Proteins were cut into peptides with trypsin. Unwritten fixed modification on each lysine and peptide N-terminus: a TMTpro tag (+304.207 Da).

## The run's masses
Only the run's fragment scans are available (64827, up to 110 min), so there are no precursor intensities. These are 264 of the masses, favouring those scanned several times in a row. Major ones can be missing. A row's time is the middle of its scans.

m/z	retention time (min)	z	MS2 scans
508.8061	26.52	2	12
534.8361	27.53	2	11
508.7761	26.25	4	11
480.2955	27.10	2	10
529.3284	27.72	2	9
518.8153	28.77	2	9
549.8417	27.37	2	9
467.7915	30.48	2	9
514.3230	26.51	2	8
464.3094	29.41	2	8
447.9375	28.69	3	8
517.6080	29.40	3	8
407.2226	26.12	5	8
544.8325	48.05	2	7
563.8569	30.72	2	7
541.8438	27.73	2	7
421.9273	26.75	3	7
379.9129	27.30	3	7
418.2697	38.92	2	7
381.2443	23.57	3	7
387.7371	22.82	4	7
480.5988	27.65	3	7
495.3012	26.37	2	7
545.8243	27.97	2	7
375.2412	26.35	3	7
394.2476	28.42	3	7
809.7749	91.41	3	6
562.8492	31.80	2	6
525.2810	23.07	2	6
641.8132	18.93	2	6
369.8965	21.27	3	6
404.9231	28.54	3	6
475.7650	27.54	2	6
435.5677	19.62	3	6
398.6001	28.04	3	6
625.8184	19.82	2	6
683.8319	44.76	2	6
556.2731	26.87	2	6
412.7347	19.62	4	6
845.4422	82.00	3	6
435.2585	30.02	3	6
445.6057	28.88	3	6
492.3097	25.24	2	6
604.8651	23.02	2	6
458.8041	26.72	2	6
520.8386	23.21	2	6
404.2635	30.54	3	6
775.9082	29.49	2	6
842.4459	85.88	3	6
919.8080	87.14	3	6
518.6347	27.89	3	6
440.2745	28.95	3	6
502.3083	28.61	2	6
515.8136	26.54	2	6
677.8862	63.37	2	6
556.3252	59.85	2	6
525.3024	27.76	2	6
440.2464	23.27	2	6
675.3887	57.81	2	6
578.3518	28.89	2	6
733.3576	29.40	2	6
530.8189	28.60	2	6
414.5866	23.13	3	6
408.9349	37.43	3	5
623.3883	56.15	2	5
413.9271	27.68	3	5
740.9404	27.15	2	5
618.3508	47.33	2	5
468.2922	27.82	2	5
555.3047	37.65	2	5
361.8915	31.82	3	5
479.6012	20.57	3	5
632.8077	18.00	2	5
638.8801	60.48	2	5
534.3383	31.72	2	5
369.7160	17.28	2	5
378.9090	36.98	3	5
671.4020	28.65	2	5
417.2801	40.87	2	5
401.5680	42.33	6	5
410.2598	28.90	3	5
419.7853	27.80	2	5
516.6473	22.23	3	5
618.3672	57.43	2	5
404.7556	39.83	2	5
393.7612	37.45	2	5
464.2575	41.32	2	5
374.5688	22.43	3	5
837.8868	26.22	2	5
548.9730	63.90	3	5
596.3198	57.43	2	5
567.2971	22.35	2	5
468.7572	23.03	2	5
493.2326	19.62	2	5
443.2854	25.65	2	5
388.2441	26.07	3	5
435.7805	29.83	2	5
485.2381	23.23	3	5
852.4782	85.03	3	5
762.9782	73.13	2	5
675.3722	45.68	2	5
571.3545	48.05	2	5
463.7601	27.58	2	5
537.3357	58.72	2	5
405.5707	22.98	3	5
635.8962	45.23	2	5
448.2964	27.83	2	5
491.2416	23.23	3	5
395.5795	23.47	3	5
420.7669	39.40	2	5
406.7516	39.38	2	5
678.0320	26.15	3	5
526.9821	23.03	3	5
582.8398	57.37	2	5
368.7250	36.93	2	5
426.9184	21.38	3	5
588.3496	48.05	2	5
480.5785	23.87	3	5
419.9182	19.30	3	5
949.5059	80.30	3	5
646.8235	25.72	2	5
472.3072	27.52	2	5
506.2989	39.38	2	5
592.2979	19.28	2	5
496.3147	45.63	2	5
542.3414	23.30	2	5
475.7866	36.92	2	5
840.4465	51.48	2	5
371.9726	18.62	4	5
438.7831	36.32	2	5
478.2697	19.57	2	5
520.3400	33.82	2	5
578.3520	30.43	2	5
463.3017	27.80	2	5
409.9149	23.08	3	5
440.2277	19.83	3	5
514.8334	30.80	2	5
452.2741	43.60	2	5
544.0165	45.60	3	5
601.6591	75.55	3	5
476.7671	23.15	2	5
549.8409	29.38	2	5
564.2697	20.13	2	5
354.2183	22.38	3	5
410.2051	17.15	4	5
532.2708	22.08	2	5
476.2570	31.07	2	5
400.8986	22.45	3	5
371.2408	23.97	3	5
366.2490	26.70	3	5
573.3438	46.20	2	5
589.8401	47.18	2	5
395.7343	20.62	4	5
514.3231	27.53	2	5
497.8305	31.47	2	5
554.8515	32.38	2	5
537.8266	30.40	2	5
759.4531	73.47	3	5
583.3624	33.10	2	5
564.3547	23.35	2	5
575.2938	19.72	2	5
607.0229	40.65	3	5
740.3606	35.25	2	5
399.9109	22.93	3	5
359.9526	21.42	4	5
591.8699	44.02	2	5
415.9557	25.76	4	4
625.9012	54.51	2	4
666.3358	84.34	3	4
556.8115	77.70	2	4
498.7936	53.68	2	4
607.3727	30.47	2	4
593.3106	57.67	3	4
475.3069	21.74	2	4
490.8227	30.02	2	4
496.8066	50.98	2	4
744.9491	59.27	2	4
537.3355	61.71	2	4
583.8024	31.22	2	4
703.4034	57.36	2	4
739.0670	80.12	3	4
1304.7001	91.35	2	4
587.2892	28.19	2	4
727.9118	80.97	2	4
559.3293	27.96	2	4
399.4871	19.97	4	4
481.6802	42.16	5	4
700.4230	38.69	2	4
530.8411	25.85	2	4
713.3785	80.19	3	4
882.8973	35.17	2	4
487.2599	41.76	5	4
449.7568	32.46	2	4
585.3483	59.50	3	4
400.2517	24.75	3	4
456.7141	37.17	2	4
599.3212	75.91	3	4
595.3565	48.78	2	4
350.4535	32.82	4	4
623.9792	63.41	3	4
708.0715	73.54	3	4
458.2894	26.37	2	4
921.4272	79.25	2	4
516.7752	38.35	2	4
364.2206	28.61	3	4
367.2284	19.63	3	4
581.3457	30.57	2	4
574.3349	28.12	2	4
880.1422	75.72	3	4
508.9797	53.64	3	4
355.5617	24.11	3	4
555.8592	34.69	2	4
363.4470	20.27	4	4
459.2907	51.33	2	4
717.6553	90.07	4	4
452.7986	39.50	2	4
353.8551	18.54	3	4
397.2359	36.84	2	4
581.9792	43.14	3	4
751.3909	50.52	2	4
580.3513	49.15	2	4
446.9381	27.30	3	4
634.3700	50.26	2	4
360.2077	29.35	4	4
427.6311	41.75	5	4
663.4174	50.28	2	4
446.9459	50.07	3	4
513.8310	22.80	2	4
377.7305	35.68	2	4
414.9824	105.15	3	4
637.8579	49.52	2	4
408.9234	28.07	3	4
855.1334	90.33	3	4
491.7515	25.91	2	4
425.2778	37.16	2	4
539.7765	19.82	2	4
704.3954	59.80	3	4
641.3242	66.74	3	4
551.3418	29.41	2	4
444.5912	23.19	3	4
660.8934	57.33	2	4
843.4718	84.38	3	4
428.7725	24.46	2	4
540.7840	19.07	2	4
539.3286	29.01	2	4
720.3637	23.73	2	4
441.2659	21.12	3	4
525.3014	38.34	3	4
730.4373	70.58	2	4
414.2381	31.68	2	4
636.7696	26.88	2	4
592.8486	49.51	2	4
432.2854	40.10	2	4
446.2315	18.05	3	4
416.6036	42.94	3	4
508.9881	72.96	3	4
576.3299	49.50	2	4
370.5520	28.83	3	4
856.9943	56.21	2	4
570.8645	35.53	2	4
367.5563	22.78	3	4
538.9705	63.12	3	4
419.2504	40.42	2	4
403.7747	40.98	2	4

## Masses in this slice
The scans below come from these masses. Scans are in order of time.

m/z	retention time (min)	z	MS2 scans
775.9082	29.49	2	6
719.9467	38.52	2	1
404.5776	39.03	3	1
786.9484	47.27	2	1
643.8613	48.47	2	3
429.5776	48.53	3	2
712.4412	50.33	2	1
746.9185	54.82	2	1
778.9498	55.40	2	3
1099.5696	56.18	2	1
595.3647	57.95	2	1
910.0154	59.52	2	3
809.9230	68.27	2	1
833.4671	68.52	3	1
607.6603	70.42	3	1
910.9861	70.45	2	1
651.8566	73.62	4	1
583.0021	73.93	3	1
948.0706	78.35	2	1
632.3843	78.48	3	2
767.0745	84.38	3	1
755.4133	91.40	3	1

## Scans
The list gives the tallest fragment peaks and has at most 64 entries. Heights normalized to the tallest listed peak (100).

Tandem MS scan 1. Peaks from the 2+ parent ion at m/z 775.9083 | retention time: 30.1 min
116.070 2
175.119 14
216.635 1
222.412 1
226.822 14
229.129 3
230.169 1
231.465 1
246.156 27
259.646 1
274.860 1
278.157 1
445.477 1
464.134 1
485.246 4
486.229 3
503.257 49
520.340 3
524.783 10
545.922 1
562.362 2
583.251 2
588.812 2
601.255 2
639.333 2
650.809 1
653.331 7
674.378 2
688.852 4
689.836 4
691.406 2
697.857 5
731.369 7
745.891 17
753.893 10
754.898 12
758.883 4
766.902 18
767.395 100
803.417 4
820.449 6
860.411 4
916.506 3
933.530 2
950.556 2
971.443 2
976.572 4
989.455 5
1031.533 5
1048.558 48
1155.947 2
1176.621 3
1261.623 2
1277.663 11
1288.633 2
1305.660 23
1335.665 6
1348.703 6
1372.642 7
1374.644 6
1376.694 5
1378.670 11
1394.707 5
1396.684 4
Leading candidate: TREELDQEAR
Confidence in the match: near certain, 99%
Fragment annotation: 767.395 parent-NH3(2+), 503.257 y4, 1048.558 b6, 246.156 y2, 1305.660 b8, 766.902 parent-H2O(2+), 175.119 y1, 1277.663 a8, 524.783 b6(2+), 731.369 y6, 653.331 b8(2+), 820.449 b4, 1348.703 a9, 1031.533 b6-NH3, 1376.694 b9, 989.455 y8, 688.852 b9(2+), 860.411 y7, 485.246 y4-H2O, 803.417 b4-NH3, 229.129 y2-NH3, 486.229 y4-NH3, 916.506 b5-NH3, 1176.621 b7, 588.812 b7(2+), 933.530 b5, 562.362 b2, 1288.633 b8-NH3, 971.443 y8-H2O, 601.255 y5-NH3, 674.378 b3-NH3, 691.406 b3

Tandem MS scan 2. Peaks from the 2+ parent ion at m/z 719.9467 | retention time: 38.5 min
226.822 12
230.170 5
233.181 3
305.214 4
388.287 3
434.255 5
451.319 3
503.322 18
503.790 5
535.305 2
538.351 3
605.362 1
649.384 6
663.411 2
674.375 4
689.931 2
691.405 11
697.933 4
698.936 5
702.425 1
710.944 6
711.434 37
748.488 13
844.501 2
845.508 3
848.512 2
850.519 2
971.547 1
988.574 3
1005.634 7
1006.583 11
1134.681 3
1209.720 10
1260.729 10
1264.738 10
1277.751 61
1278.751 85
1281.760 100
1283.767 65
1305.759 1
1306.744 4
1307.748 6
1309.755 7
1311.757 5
Leading candidate: ETRPLSK
Confidence in the match: near certain, 98%
Fragment annotation: 711.434 parent-NH3(2+), 503.322 y6(2+), 748.488 y4, 691.405 b3, 1005.634 y6, 710.944 parent-H2O(2+), 434.255 b1, 305.214 whole tag, 674.375 b3-NH3, 538.351 y2, 451.319 y1, 988.574 b6, 535.305 b2, 663.411 a3, 971.547 b6-NH3

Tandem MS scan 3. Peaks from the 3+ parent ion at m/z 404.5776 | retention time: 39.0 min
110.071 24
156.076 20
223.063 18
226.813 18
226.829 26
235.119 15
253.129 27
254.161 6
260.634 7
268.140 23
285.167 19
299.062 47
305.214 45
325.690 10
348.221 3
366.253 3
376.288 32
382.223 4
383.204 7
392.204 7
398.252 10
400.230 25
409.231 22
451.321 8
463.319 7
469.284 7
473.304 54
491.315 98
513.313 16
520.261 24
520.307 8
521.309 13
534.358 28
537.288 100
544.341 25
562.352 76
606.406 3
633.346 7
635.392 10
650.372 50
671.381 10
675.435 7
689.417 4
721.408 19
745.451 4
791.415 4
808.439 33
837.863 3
Leading candidate: VSALQRPH
Confidence in the match: near certain, 99%
Fragment annotation: 537.288 y4, 491.315 b2, 562.352 b3, 473.304 b2-H2O, 650.372 y5, 305.214 whole tag, 808.439 y7, 376.288 a1, 534.358 a3, 253.129 y2, 544.341 b3-H2O, 520.261 y4-NH3, 110.071 imm H, 409.231 y3, 156.076 y1, 721.408 y6, 285.167 int QR, 235.119 y2-H2O, 398.252 int LQR, 325.690 y5(2+), 675.435 b4, 260.634 y4-NH3(2+), 469.284 int ALQR, 633.346 y5-NH3, 463.319 a2, 392.204 y3-NH3, 254.161 int RP, 791.415 y7-NH3

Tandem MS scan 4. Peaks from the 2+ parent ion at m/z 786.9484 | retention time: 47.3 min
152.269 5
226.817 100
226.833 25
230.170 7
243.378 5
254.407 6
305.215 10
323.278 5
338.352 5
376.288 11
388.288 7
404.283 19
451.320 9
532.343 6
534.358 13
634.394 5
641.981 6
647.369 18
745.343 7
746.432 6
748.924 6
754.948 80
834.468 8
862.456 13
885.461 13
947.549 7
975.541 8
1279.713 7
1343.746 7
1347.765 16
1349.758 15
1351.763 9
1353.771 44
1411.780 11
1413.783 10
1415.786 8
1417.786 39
Leading candidate: VQDSQLM[+15.9949]K
Confidence in the match: very likely, 90%
Fragment annotation: 754.948 parent-CH4SO(2+), 404.283 b1, 647.369 b3, 862.456 b5, 534.358 y2-CH4SO, 376.288 a1, 305.215 whole tag, 451.320 y1, 975.541 b6, 834.468 a5, 947.549 a6, 532.343 b2

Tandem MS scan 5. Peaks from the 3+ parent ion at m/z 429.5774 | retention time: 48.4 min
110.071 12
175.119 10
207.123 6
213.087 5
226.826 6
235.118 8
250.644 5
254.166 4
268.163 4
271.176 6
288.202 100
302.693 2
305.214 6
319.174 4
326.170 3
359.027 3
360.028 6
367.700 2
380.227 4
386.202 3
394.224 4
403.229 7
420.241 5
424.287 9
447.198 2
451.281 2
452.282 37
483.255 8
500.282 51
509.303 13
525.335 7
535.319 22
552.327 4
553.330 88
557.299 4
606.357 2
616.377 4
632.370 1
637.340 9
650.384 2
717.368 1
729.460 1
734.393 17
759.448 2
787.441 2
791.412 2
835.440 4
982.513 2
Leading candidate: FTPHPDLR
Confidence in the match: near certain, 99%
Fragment annotation: 288.202 y2, 553.330 b2, 500.282 y4, 452.282 b1, 535.319 b2-H2O, 734.393 y6, 110.071 imm H, 175.119 y1, 424.287 a1, 637.340 y5, 483.255 y4-NH3, 235.118 int PH, 403.229 y3, 525.335 a2, 305.214 whole tag, 207.123 int PH-CO, 271.176 y2-NH3, 213.087 int PD, 250.644 y4(2+), 835.440 y7, 319.174 y5(2+), 394.224 b4(2+), 386.202 y3-NH3, 326.170 int PDL, 787.441 b4, 367.700 y6(2+), 759.448 a4, 447.198 int PHPD, 650.384 b3, 632.370 b3-H2O, 717.368 y6-NH3

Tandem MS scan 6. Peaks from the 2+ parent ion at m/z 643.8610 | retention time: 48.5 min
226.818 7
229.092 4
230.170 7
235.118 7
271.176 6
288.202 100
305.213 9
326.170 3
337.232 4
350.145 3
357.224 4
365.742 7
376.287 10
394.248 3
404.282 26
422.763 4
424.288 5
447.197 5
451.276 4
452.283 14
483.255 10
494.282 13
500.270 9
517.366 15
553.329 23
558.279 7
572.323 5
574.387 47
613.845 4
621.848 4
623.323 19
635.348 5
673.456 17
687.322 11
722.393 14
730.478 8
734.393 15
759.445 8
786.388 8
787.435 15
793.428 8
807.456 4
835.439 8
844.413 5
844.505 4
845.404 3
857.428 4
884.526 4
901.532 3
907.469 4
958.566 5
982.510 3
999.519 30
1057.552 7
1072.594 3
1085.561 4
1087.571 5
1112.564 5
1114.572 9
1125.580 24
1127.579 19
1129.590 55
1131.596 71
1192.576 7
Same neutral mass as scan 5, in a different charge state and at about the same time. The peaks in common include that scan's b1, b2, b4, y2, y6 and y7.
Leading candidate: FTPHPDLR
Confidence in the match: very likely, 90%
Fragment annotation: 288.202 y2, 999.519 b6, 553.329 b2, 734.393 y6, 787.435 b4, 452.283 b1, 483.255 y4-NH3, 305.213 whole tag, 759.445 a4, 835.439 y7, 271.176 y2-NH3, 424.288 a1, 635.348 parent-NH3(2+), 447.197 int PHPD, 326.170 int PDL, 350.145 int HPD
Likely also present: VIGVGGGGGNAVEHM[+15.9949]VR [z=3] - 517.366 b2, 558.279 y4, 574.387 b3, 673.456 b4, 687.322 y5, 730.478 b5, 786.388 y6, 857.428 y7, 958.566 b9

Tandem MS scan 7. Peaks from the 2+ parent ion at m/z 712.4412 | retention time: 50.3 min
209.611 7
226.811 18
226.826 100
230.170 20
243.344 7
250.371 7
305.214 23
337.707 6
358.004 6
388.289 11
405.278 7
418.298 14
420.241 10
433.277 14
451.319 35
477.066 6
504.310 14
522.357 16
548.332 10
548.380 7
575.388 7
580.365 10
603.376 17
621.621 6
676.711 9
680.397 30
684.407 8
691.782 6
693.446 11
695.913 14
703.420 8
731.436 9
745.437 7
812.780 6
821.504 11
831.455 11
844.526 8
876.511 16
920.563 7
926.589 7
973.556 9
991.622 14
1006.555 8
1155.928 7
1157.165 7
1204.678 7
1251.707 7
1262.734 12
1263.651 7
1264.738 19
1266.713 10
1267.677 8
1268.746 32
Leading candidate: QAVQIEK
Confidence in the match: near certain, 99%
Fragment annotation: 451.319 y1, 305.214 whole tag, 603.376 b3, 991.622 y6, 433.277 b1, 504.310 b2, 821.504 y4, 693.446 y3, 580.365 y2, 731.436 b4, 973.556 b6, 844.526 b5, 405.278 a1, 920.563 y5, 575.388 a3

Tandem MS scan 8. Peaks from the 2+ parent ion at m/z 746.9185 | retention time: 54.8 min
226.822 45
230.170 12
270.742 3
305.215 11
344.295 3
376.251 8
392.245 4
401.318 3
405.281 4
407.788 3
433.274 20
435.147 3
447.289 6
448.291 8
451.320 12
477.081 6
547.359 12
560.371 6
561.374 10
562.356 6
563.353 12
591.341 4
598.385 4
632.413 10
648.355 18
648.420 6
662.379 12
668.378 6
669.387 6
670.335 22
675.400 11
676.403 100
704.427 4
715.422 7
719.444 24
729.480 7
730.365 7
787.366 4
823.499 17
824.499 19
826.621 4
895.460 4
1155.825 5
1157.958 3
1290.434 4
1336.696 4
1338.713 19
Leading candidate: SYDPQFK
Confidence in the match: very likely, 90%
Fragment annotation: 670.335 b3, 823.499 y4, 451.320 y1, 305.215 whole tag, 598.385 y2, 392.245 b1

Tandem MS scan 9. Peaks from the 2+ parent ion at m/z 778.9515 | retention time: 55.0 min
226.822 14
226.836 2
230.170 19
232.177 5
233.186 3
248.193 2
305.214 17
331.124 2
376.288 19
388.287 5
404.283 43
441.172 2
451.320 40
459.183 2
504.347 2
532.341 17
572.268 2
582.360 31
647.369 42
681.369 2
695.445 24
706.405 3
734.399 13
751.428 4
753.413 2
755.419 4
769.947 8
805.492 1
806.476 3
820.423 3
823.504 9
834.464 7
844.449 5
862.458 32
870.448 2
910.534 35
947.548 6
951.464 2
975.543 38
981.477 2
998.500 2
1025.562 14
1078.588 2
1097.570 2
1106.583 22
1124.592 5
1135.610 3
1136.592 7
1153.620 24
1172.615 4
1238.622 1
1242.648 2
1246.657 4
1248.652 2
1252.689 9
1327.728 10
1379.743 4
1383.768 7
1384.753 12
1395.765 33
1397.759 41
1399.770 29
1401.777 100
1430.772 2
Compared with scan 4, the neutral mass is about 15.99 Da lighter. Recurring here: scan 4's b1, b2, b3, b5, b6 and y1.
Leading candidate: VQDSQLMK
Confidence in the match: near certain, 99%
Fragment annotation: 404.283 b1, 647.369 b3, 451.320 y1, 975.543 b6, 910.534 y5, 862.458 b5, 582.360 y2, 1153.620 y7, 695.445 y3, 1106.583 b7, 376.288 a1, 532.341 b2, 305.214 whole tag, 1025.562 y6, 734.399 b4, 823.504 y4, 769.947 parent-H2O(2+), 834.464 a5, 1136.592 y7-NH3, 947.548 a6, 844.449 b5-H2O, 806.476 y4-NH3, 1135.610 y7-H2O, 706.405 a4, 331.124 int QDS, 504.347 a2, 459.183 int QDSQ, 1078.588 a7, 805.492 y4-H2O

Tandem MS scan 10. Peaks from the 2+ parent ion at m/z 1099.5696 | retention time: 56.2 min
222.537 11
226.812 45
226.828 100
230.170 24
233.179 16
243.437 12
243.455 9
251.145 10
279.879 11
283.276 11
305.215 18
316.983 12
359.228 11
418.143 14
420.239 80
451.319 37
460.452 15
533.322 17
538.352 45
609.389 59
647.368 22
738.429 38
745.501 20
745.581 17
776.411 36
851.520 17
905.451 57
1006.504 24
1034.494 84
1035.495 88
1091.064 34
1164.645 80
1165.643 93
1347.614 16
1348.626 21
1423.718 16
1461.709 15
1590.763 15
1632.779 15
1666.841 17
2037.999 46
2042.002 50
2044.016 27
Leading candidate: DLNEEEPSEIEASK
Confidence in the match: near certain, 99%
Fragment annotation: 1165.643 y8 iso1, 1035.495 b6 iso1, 1034.494 b6, 420.239 b1, 1164.645 y8, 609.389 y3, 905.451 b5, 538.352 y2, 738.429 y4, 451.319 y1, 776.411 b4, 1091.064 parent-NH3(2+), 1006.504 a6, 647.368 b3, 1348.626 b9 iso1, 305.215 whole tag, 533.322 b2, 851.520 y5, 1347.614 b9

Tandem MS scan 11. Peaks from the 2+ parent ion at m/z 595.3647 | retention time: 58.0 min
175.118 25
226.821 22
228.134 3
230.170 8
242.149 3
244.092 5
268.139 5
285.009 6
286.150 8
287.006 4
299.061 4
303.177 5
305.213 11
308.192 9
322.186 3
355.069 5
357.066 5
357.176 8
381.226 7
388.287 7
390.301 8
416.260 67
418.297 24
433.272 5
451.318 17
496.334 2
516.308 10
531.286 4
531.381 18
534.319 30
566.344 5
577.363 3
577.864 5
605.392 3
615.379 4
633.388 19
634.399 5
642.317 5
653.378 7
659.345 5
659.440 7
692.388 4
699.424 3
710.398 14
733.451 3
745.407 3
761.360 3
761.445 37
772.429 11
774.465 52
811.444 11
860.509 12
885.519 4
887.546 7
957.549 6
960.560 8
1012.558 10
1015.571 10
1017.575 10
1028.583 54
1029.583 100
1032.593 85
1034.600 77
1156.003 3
Leading candidate: LIQDIQR
Confidence in the match: near certain, 99%
Fragment annotation: 416.260 y3, 774.465 b4, 175.118 y1, 418.297 b1, 531.381 b2, 772.429 y6, 305.213 whole tag, 390.301 a1, 286.150 y2-NH3, 357.176 int IQD, 659.440 b3, 887.546 b5, 642.317 y5-NH3, 303.177 y2, 659.345 y5, 531.286 y4
Likely also present: GATVQVITGSDK [z=3] - 433.272 b2, 451.318 y1, 534.319 b3, 566.344 y2, 633.388 b4, 653.378 y3, 710.398 y4, 761.445 b5, 811.444 y5, 860.509 b6

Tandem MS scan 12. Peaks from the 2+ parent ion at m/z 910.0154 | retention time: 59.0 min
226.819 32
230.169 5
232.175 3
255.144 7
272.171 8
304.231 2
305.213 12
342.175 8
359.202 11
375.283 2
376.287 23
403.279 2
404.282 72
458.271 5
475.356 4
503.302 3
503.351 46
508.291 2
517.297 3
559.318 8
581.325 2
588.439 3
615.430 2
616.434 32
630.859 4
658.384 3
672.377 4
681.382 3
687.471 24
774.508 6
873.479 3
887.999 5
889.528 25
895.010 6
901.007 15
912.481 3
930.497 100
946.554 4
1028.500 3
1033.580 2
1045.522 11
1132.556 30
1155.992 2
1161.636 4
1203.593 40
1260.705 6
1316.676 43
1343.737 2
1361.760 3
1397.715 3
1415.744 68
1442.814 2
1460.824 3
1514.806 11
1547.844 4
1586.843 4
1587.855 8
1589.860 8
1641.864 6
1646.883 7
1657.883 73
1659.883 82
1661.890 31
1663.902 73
Leading candidate: RGNTGRSQVAEALR
Confidence in the match: very likely, 90%
Fragment annotation: 901.007 parent-H2O(2+), 305.213 whole tag, 1514.806 b12-NH3, 559.318 y5, 1260.705 b9, 1161.636 b8, 946.554 b6, 630.859 b9(2+), 658.384 y6, 873.479 y8, 517.297 b7(2+), 1033.580 b7, 581.325 b8(2+), 508.291 b7-H2O(2+)

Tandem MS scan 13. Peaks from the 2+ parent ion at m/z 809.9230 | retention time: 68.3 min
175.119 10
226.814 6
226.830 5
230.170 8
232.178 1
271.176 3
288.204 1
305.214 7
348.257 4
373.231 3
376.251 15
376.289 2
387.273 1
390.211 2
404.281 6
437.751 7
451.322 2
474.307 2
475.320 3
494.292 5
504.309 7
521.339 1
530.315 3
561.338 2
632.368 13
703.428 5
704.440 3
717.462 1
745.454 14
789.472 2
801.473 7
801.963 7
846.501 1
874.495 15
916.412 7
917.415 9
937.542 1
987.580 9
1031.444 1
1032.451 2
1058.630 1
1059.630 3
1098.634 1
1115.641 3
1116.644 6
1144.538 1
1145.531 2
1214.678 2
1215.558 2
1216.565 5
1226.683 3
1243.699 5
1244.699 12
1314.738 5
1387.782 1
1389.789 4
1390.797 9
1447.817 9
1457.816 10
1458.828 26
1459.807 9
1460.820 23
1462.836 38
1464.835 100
Leading candidate: VALDFSYEQSR
Confidence in the match: very likely, 90%
Fragment annotation: 175.119 y1, 305.214 whole tag, 916.412 y7, 404.281 b1, 703.428 b4, 475.320 b2, 390.211 y3, 376.289 a1, 1215.558 y10, 937.542 b6, 1031.444 y8, 1144.538 y9

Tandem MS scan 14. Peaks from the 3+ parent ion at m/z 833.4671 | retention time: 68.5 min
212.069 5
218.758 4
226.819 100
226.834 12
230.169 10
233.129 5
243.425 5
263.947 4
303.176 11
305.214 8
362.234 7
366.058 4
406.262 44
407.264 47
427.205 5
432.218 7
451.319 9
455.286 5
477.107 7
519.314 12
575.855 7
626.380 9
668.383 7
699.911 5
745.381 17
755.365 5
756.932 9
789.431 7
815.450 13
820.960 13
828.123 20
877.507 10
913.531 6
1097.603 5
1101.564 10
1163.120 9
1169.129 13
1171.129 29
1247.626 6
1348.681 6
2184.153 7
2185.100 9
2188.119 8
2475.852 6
Leading candidate: GKN[+0.9840]QLTFNQIALEEAGR
Confidence in the match: very likely, 95%
Runners-up: GKNQ[+0.9840]LTFNQIALEEAGR, long shot, 5%
Fragment annotation, taking the likeliest candidate: 745.381 y7, 820.960 b9(2+), 519.314 b4(2+), 303.176 y3, 877.507 b10(2+), 626.380 b6(2+), 756.932 b8(2+), 305.214 whole tag, 432.218 y4, 362.234 b1, 575.855 b5(2+), 1247.626 y11, 1348.681 y12, 455.286 b3(2+), 699.911 b7(2+)

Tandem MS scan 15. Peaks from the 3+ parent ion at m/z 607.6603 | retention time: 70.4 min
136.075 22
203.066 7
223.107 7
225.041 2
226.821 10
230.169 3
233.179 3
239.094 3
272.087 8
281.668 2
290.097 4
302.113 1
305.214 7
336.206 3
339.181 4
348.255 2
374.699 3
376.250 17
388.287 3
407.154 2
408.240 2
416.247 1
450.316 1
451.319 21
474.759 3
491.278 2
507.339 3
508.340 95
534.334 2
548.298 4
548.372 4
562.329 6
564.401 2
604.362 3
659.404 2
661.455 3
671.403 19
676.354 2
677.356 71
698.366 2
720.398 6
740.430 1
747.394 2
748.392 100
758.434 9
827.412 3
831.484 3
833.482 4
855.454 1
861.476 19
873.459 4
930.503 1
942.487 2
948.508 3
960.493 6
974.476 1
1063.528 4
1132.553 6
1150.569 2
Leading candidate: AWDAISDSYGK
Confidence in the match: near certain, 99%
Fragment annotation: 748.392 b4, 508.340 y2, 677.356 b3, 136.075 imm Y, 451.319 y1, 671.403 y3, 861.476 b5, 376.250 b1, 758.434 y4, 272.087 int SDS-H2O, 203.066 int SD, 305.214 whole tag, 960.493 y6, 720.398 a4, 562.329 b2, 1132.553 b8-H2O, 290.097 int SDS, 873.459 y5, 833.482 a5, 1063.528 b7, 336.206 y3(2+), 948.508 b6, 348.255 a1, 1150.569 b8, 942.487 y6-H2O, 534.334 a2, 302.113 int WD, 855.454 y5-H2O, 740.430 y4-H2O, 930.503 b6-H2O

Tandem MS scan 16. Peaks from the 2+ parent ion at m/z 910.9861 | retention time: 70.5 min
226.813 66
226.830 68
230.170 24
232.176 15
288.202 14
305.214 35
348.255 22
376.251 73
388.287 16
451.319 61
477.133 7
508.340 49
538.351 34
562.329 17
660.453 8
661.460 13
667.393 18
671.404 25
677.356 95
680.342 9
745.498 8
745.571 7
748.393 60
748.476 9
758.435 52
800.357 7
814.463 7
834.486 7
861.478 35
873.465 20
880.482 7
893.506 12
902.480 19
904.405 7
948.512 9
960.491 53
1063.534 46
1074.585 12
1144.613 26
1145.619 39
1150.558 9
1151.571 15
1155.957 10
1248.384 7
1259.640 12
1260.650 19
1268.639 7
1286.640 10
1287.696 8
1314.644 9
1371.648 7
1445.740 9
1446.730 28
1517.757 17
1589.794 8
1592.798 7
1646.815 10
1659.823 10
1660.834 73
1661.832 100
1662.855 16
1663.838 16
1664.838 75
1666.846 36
Same neutral mass as scan 15, at another charge and at about the same time. Shared peaks include scan 15's b7, b8, y1, y2, y3, y4, y5 and y6.
Leading candidate: AWDAISDSYGK
Confidence in the match: near certain, 99%
Fragment annotation: 677.356 b3, 376.251 b1, 451.319 y1, 748.393 b4, 960.491 y6, 758.435 y4, 508.340 y2, 1063.534 b7, 305.214 whole tag, 861.478 b5, 1144.613 y8, 671.404 y3, 348.255 a1, 873.465 y5, 1260.650 y9 iso1, 902.480 parent-NH3(2+), 562.329 b2, 1259.640 y9, 948.512 b6, 1150.558 b8

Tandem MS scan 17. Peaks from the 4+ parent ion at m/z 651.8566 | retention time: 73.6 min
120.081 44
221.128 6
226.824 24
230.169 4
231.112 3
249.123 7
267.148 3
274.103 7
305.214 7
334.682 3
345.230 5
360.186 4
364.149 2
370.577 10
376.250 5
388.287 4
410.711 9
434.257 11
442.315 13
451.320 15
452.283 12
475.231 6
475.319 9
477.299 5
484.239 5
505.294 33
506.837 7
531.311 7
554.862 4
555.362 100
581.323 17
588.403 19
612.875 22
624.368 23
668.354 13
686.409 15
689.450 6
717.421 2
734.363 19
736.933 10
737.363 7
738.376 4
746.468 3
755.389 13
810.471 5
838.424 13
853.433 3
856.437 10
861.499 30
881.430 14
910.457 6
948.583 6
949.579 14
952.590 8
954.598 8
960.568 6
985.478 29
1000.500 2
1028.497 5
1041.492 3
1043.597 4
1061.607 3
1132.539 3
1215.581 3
Leading candidate: FESSTEFTFDPEKK
Confidence in the match: near certain, 99%
Fragment annotation: 555.362 y4(2+), 120.081 imm F, 985.478 b6, 612.875 y5(2+), 581.323 b2, 451.320 y1, 686.409 y6(2+), 838.424 b5-H2O, 755.389 b4, 442.315 y2(2+), 668.354 b3, 452.283 b1, 370.577 y4(3+), 736.933 y7(2+), 856.437 b5, 249.123 int FT, 305.214 whole tag, 506.837 y3(2+), 221.128 int FT-CO, 810.471 y8(2+), 1132.539 b7, 1215.581 b8-H2O, 231.112 int FT-H2O, 364.149 int TFD

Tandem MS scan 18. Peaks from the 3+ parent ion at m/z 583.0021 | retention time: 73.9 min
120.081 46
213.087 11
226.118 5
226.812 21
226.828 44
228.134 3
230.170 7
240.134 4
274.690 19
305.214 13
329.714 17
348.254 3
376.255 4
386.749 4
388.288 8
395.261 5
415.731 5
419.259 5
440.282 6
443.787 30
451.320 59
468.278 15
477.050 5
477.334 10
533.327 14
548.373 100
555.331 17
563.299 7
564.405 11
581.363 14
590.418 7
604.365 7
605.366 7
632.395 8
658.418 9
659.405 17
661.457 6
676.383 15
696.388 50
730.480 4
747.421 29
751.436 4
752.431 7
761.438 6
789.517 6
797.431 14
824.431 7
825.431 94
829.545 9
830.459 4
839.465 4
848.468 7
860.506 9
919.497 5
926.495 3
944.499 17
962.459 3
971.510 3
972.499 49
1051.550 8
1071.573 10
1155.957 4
Leading candidate: YIDQ[+0.9840]FVQPK
Confidence in the match: near certain, 99%
Fragment annotation: 548.373 y2, 825.431 b4, 451.320 y1, 696.388 b3, 972.499 b5, 120.081 imm F, 274.690 y2(2+), 659.405 y3-NH3, 944.499 a5, 468.278 b1, 797.431 a4, 581.363 b2, 305.214 whole tag, 1071.573 b6, 658.418 y3-H2O, 440.282 a1, 226.118 int QP, 228.134 int VQ

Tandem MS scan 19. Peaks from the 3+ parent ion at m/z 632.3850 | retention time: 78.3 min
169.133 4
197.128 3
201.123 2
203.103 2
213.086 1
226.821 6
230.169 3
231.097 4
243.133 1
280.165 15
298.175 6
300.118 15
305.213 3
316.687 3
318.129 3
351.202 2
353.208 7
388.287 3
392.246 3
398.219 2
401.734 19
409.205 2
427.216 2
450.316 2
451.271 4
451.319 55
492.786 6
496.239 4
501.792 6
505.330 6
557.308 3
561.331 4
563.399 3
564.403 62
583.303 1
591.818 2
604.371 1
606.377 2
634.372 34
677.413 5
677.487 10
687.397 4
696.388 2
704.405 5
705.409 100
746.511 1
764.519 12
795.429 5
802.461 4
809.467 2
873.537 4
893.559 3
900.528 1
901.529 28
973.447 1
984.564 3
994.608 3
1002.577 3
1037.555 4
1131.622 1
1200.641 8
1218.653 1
Leading candidate: SLEAPVTESLLK
Confidence in the match: near certain, 99%
Fragment annotation: 705.409 b4, 564.403 y2, 451.319 y1, 634.372 b3, 901.529 b6, 280.165 int PVT-H2O, 300.118 int TES-H2O, 764.519 y4, 677.487 y3, 1200.641 b9-H2O, 505.330 b2, 298.175 int PVT, 677.413 a4, 231.097 int TE, 802.461 b5, 169.133 int PV-CO, 873.537 a6, 687.397 b4-H2O, 318.129 int TES, 305.213 whole tag, 392.246 b1, 197.128 int PV, 893.559 y5, 1002.577 b7, 994.608 y6, 984.564 b7-H2O, 203.103 int TE-CO, 606.377 a3, 427.216 int PVTE, 201.123 int VT, 213.086 int TE-H2O, 1218.653 b9, 746.511 y4-H2O, 243.133 int LE, 1131.622 b8

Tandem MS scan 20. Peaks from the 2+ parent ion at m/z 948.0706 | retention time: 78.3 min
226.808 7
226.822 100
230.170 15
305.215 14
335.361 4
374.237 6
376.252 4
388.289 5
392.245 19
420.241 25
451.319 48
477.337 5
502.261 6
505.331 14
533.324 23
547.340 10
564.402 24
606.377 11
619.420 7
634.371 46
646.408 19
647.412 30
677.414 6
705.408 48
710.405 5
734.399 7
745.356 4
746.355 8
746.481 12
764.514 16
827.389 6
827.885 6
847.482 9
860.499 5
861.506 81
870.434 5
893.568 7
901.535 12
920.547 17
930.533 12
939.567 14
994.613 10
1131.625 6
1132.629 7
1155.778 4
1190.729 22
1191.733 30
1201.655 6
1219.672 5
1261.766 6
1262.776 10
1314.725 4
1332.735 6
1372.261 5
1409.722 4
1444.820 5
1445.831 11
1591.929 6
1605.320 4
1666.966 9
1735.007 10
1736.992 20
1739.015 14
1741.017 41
Same neutral mass as scan 19, in a different charge state and at about the same time. The peaks in common include that scan's b4, b6, b8, y1, y2, y4, y5 and y6.
Leading candidate: SLEAPVTESLLK
Confidence in the match: near certain, 99%
Fragment annotation: 451.319 y1, 705.408 b4, 634.371 b3, 1191.733 y8 iso1, 564.402 y2, 1190.729 y8, 392.245 b1, 764.514 y4, 505.331 b2, 939.567 parent-NH3(2+), 305.215 whole tag, 901.535 b6, 606.377 a3, 994.613 y6, 547.340 y7(2+), 893.568 y5, 1132.629 b8 iso1, 1261.766 y9, 677.414 a4, 1131.625 b8, 477.337 a2, 1444.820 b11

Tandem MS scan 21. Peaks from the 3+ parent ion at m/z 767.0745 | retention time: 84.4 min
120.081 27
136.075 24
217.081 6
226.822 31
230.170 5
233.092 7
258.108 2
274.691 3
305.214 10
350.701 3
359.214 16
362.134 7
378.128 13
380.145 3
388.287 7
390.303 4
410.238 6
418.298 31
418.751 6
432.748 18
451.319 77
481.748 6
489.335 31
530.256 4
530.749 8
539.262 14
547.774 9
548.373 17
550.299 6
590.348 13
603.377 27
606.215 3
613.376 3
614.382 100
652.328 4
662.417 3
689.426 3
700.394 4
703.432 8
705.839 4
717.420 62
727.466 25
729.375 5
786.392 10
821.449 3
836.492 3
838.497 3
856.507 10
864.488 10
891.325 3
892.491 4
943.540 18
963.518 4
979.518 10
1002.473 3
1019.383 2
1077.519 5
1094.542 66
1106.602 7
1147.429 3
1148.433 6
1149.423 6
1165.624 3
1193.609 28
Leading candidate: LANNFDDVYSELYK
Confidence in the match: near certain, 99%
Fragment annotation: 614.382 y2, 451.319 y1, 1094.542 b7, 717.420 b4, 489.335 b2, 418.298 b1, 1193.609 b8, 120.081 imm F, 603.377 b3, 727.466 y3, 136.075 imm Y, 943.540 y5, 378.128 int FDD, 979.518 b6, 305.214 whole tag, 856.507 y4, 864.488 b5, 1106.602 y6, 362.134 int YSE-H2O, 217.081 int SE, 1077.519 b7-NH3, 700.394 b4-NH3, 390.303 a1, 380.145 int YSE, 838.497 y4-H2O, 689.426 a4, 836.492 a5

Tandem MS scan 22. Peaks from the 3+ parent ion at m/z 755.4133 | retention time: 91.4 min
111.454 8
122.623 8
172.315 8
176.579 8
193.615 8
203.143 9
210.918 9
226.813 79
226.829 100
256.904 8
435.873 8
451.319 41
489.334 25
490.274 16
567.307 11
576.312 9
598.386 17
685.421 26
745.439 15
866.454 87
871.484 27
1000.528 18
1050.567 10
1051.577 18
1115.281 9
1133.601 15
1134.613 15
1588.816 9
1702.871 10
Leading candidate: AIFDDLATLEGESFK
Confidence in the match: near certain, 99%
Fragment annotation: 866.454 b5, 451.319 y1, 871.484 y5, 685.421 y3, 489.334 b2, 1000.528 y6, 598.386 y2, 1134.613 b8-H2O iso1, 1133.601 b8-H2O, 1050.567 b7

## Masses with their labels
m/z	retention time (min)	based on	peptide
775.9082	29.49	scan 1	TREELDQEAR
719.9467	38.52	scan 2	ETRPLSK
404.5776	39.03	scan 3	VSALQRPH
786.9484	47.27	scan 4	VQDSQLM[+15.9949]K
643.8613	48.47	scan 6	FTPHPDLR
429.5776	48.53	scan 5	FTPHPDLR
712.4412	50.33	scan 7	QAVQIEK
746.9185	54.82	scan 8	SYDPQFK
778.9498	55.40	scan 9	VQDSQLMK
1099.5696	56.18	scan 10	DLNEEEPSEIEASK
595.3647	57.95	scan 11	LIQDIQR
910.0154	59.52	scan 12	RGNTGRSQVAEALR
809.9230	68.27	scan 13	VALDFSYEQSR
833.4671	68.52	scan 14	GKN[+0.9840]QLTFNQIALEEAGR (site uncertain)
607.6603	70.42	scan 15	AWDAISDSYGK
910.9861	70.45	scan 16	AWDAISDSYGK
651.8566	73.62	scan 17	FESSTEFTFDPEKK
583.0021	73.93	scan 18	YIDQ[+0.9840]FVQPK
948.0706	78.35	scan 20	SLEAPVTESLLK
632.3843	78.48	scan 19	SLEAPVTESLLK
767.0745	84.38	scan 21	LANNFDDVYSELYK
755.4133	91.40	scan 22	AIFDDLATLEGESFK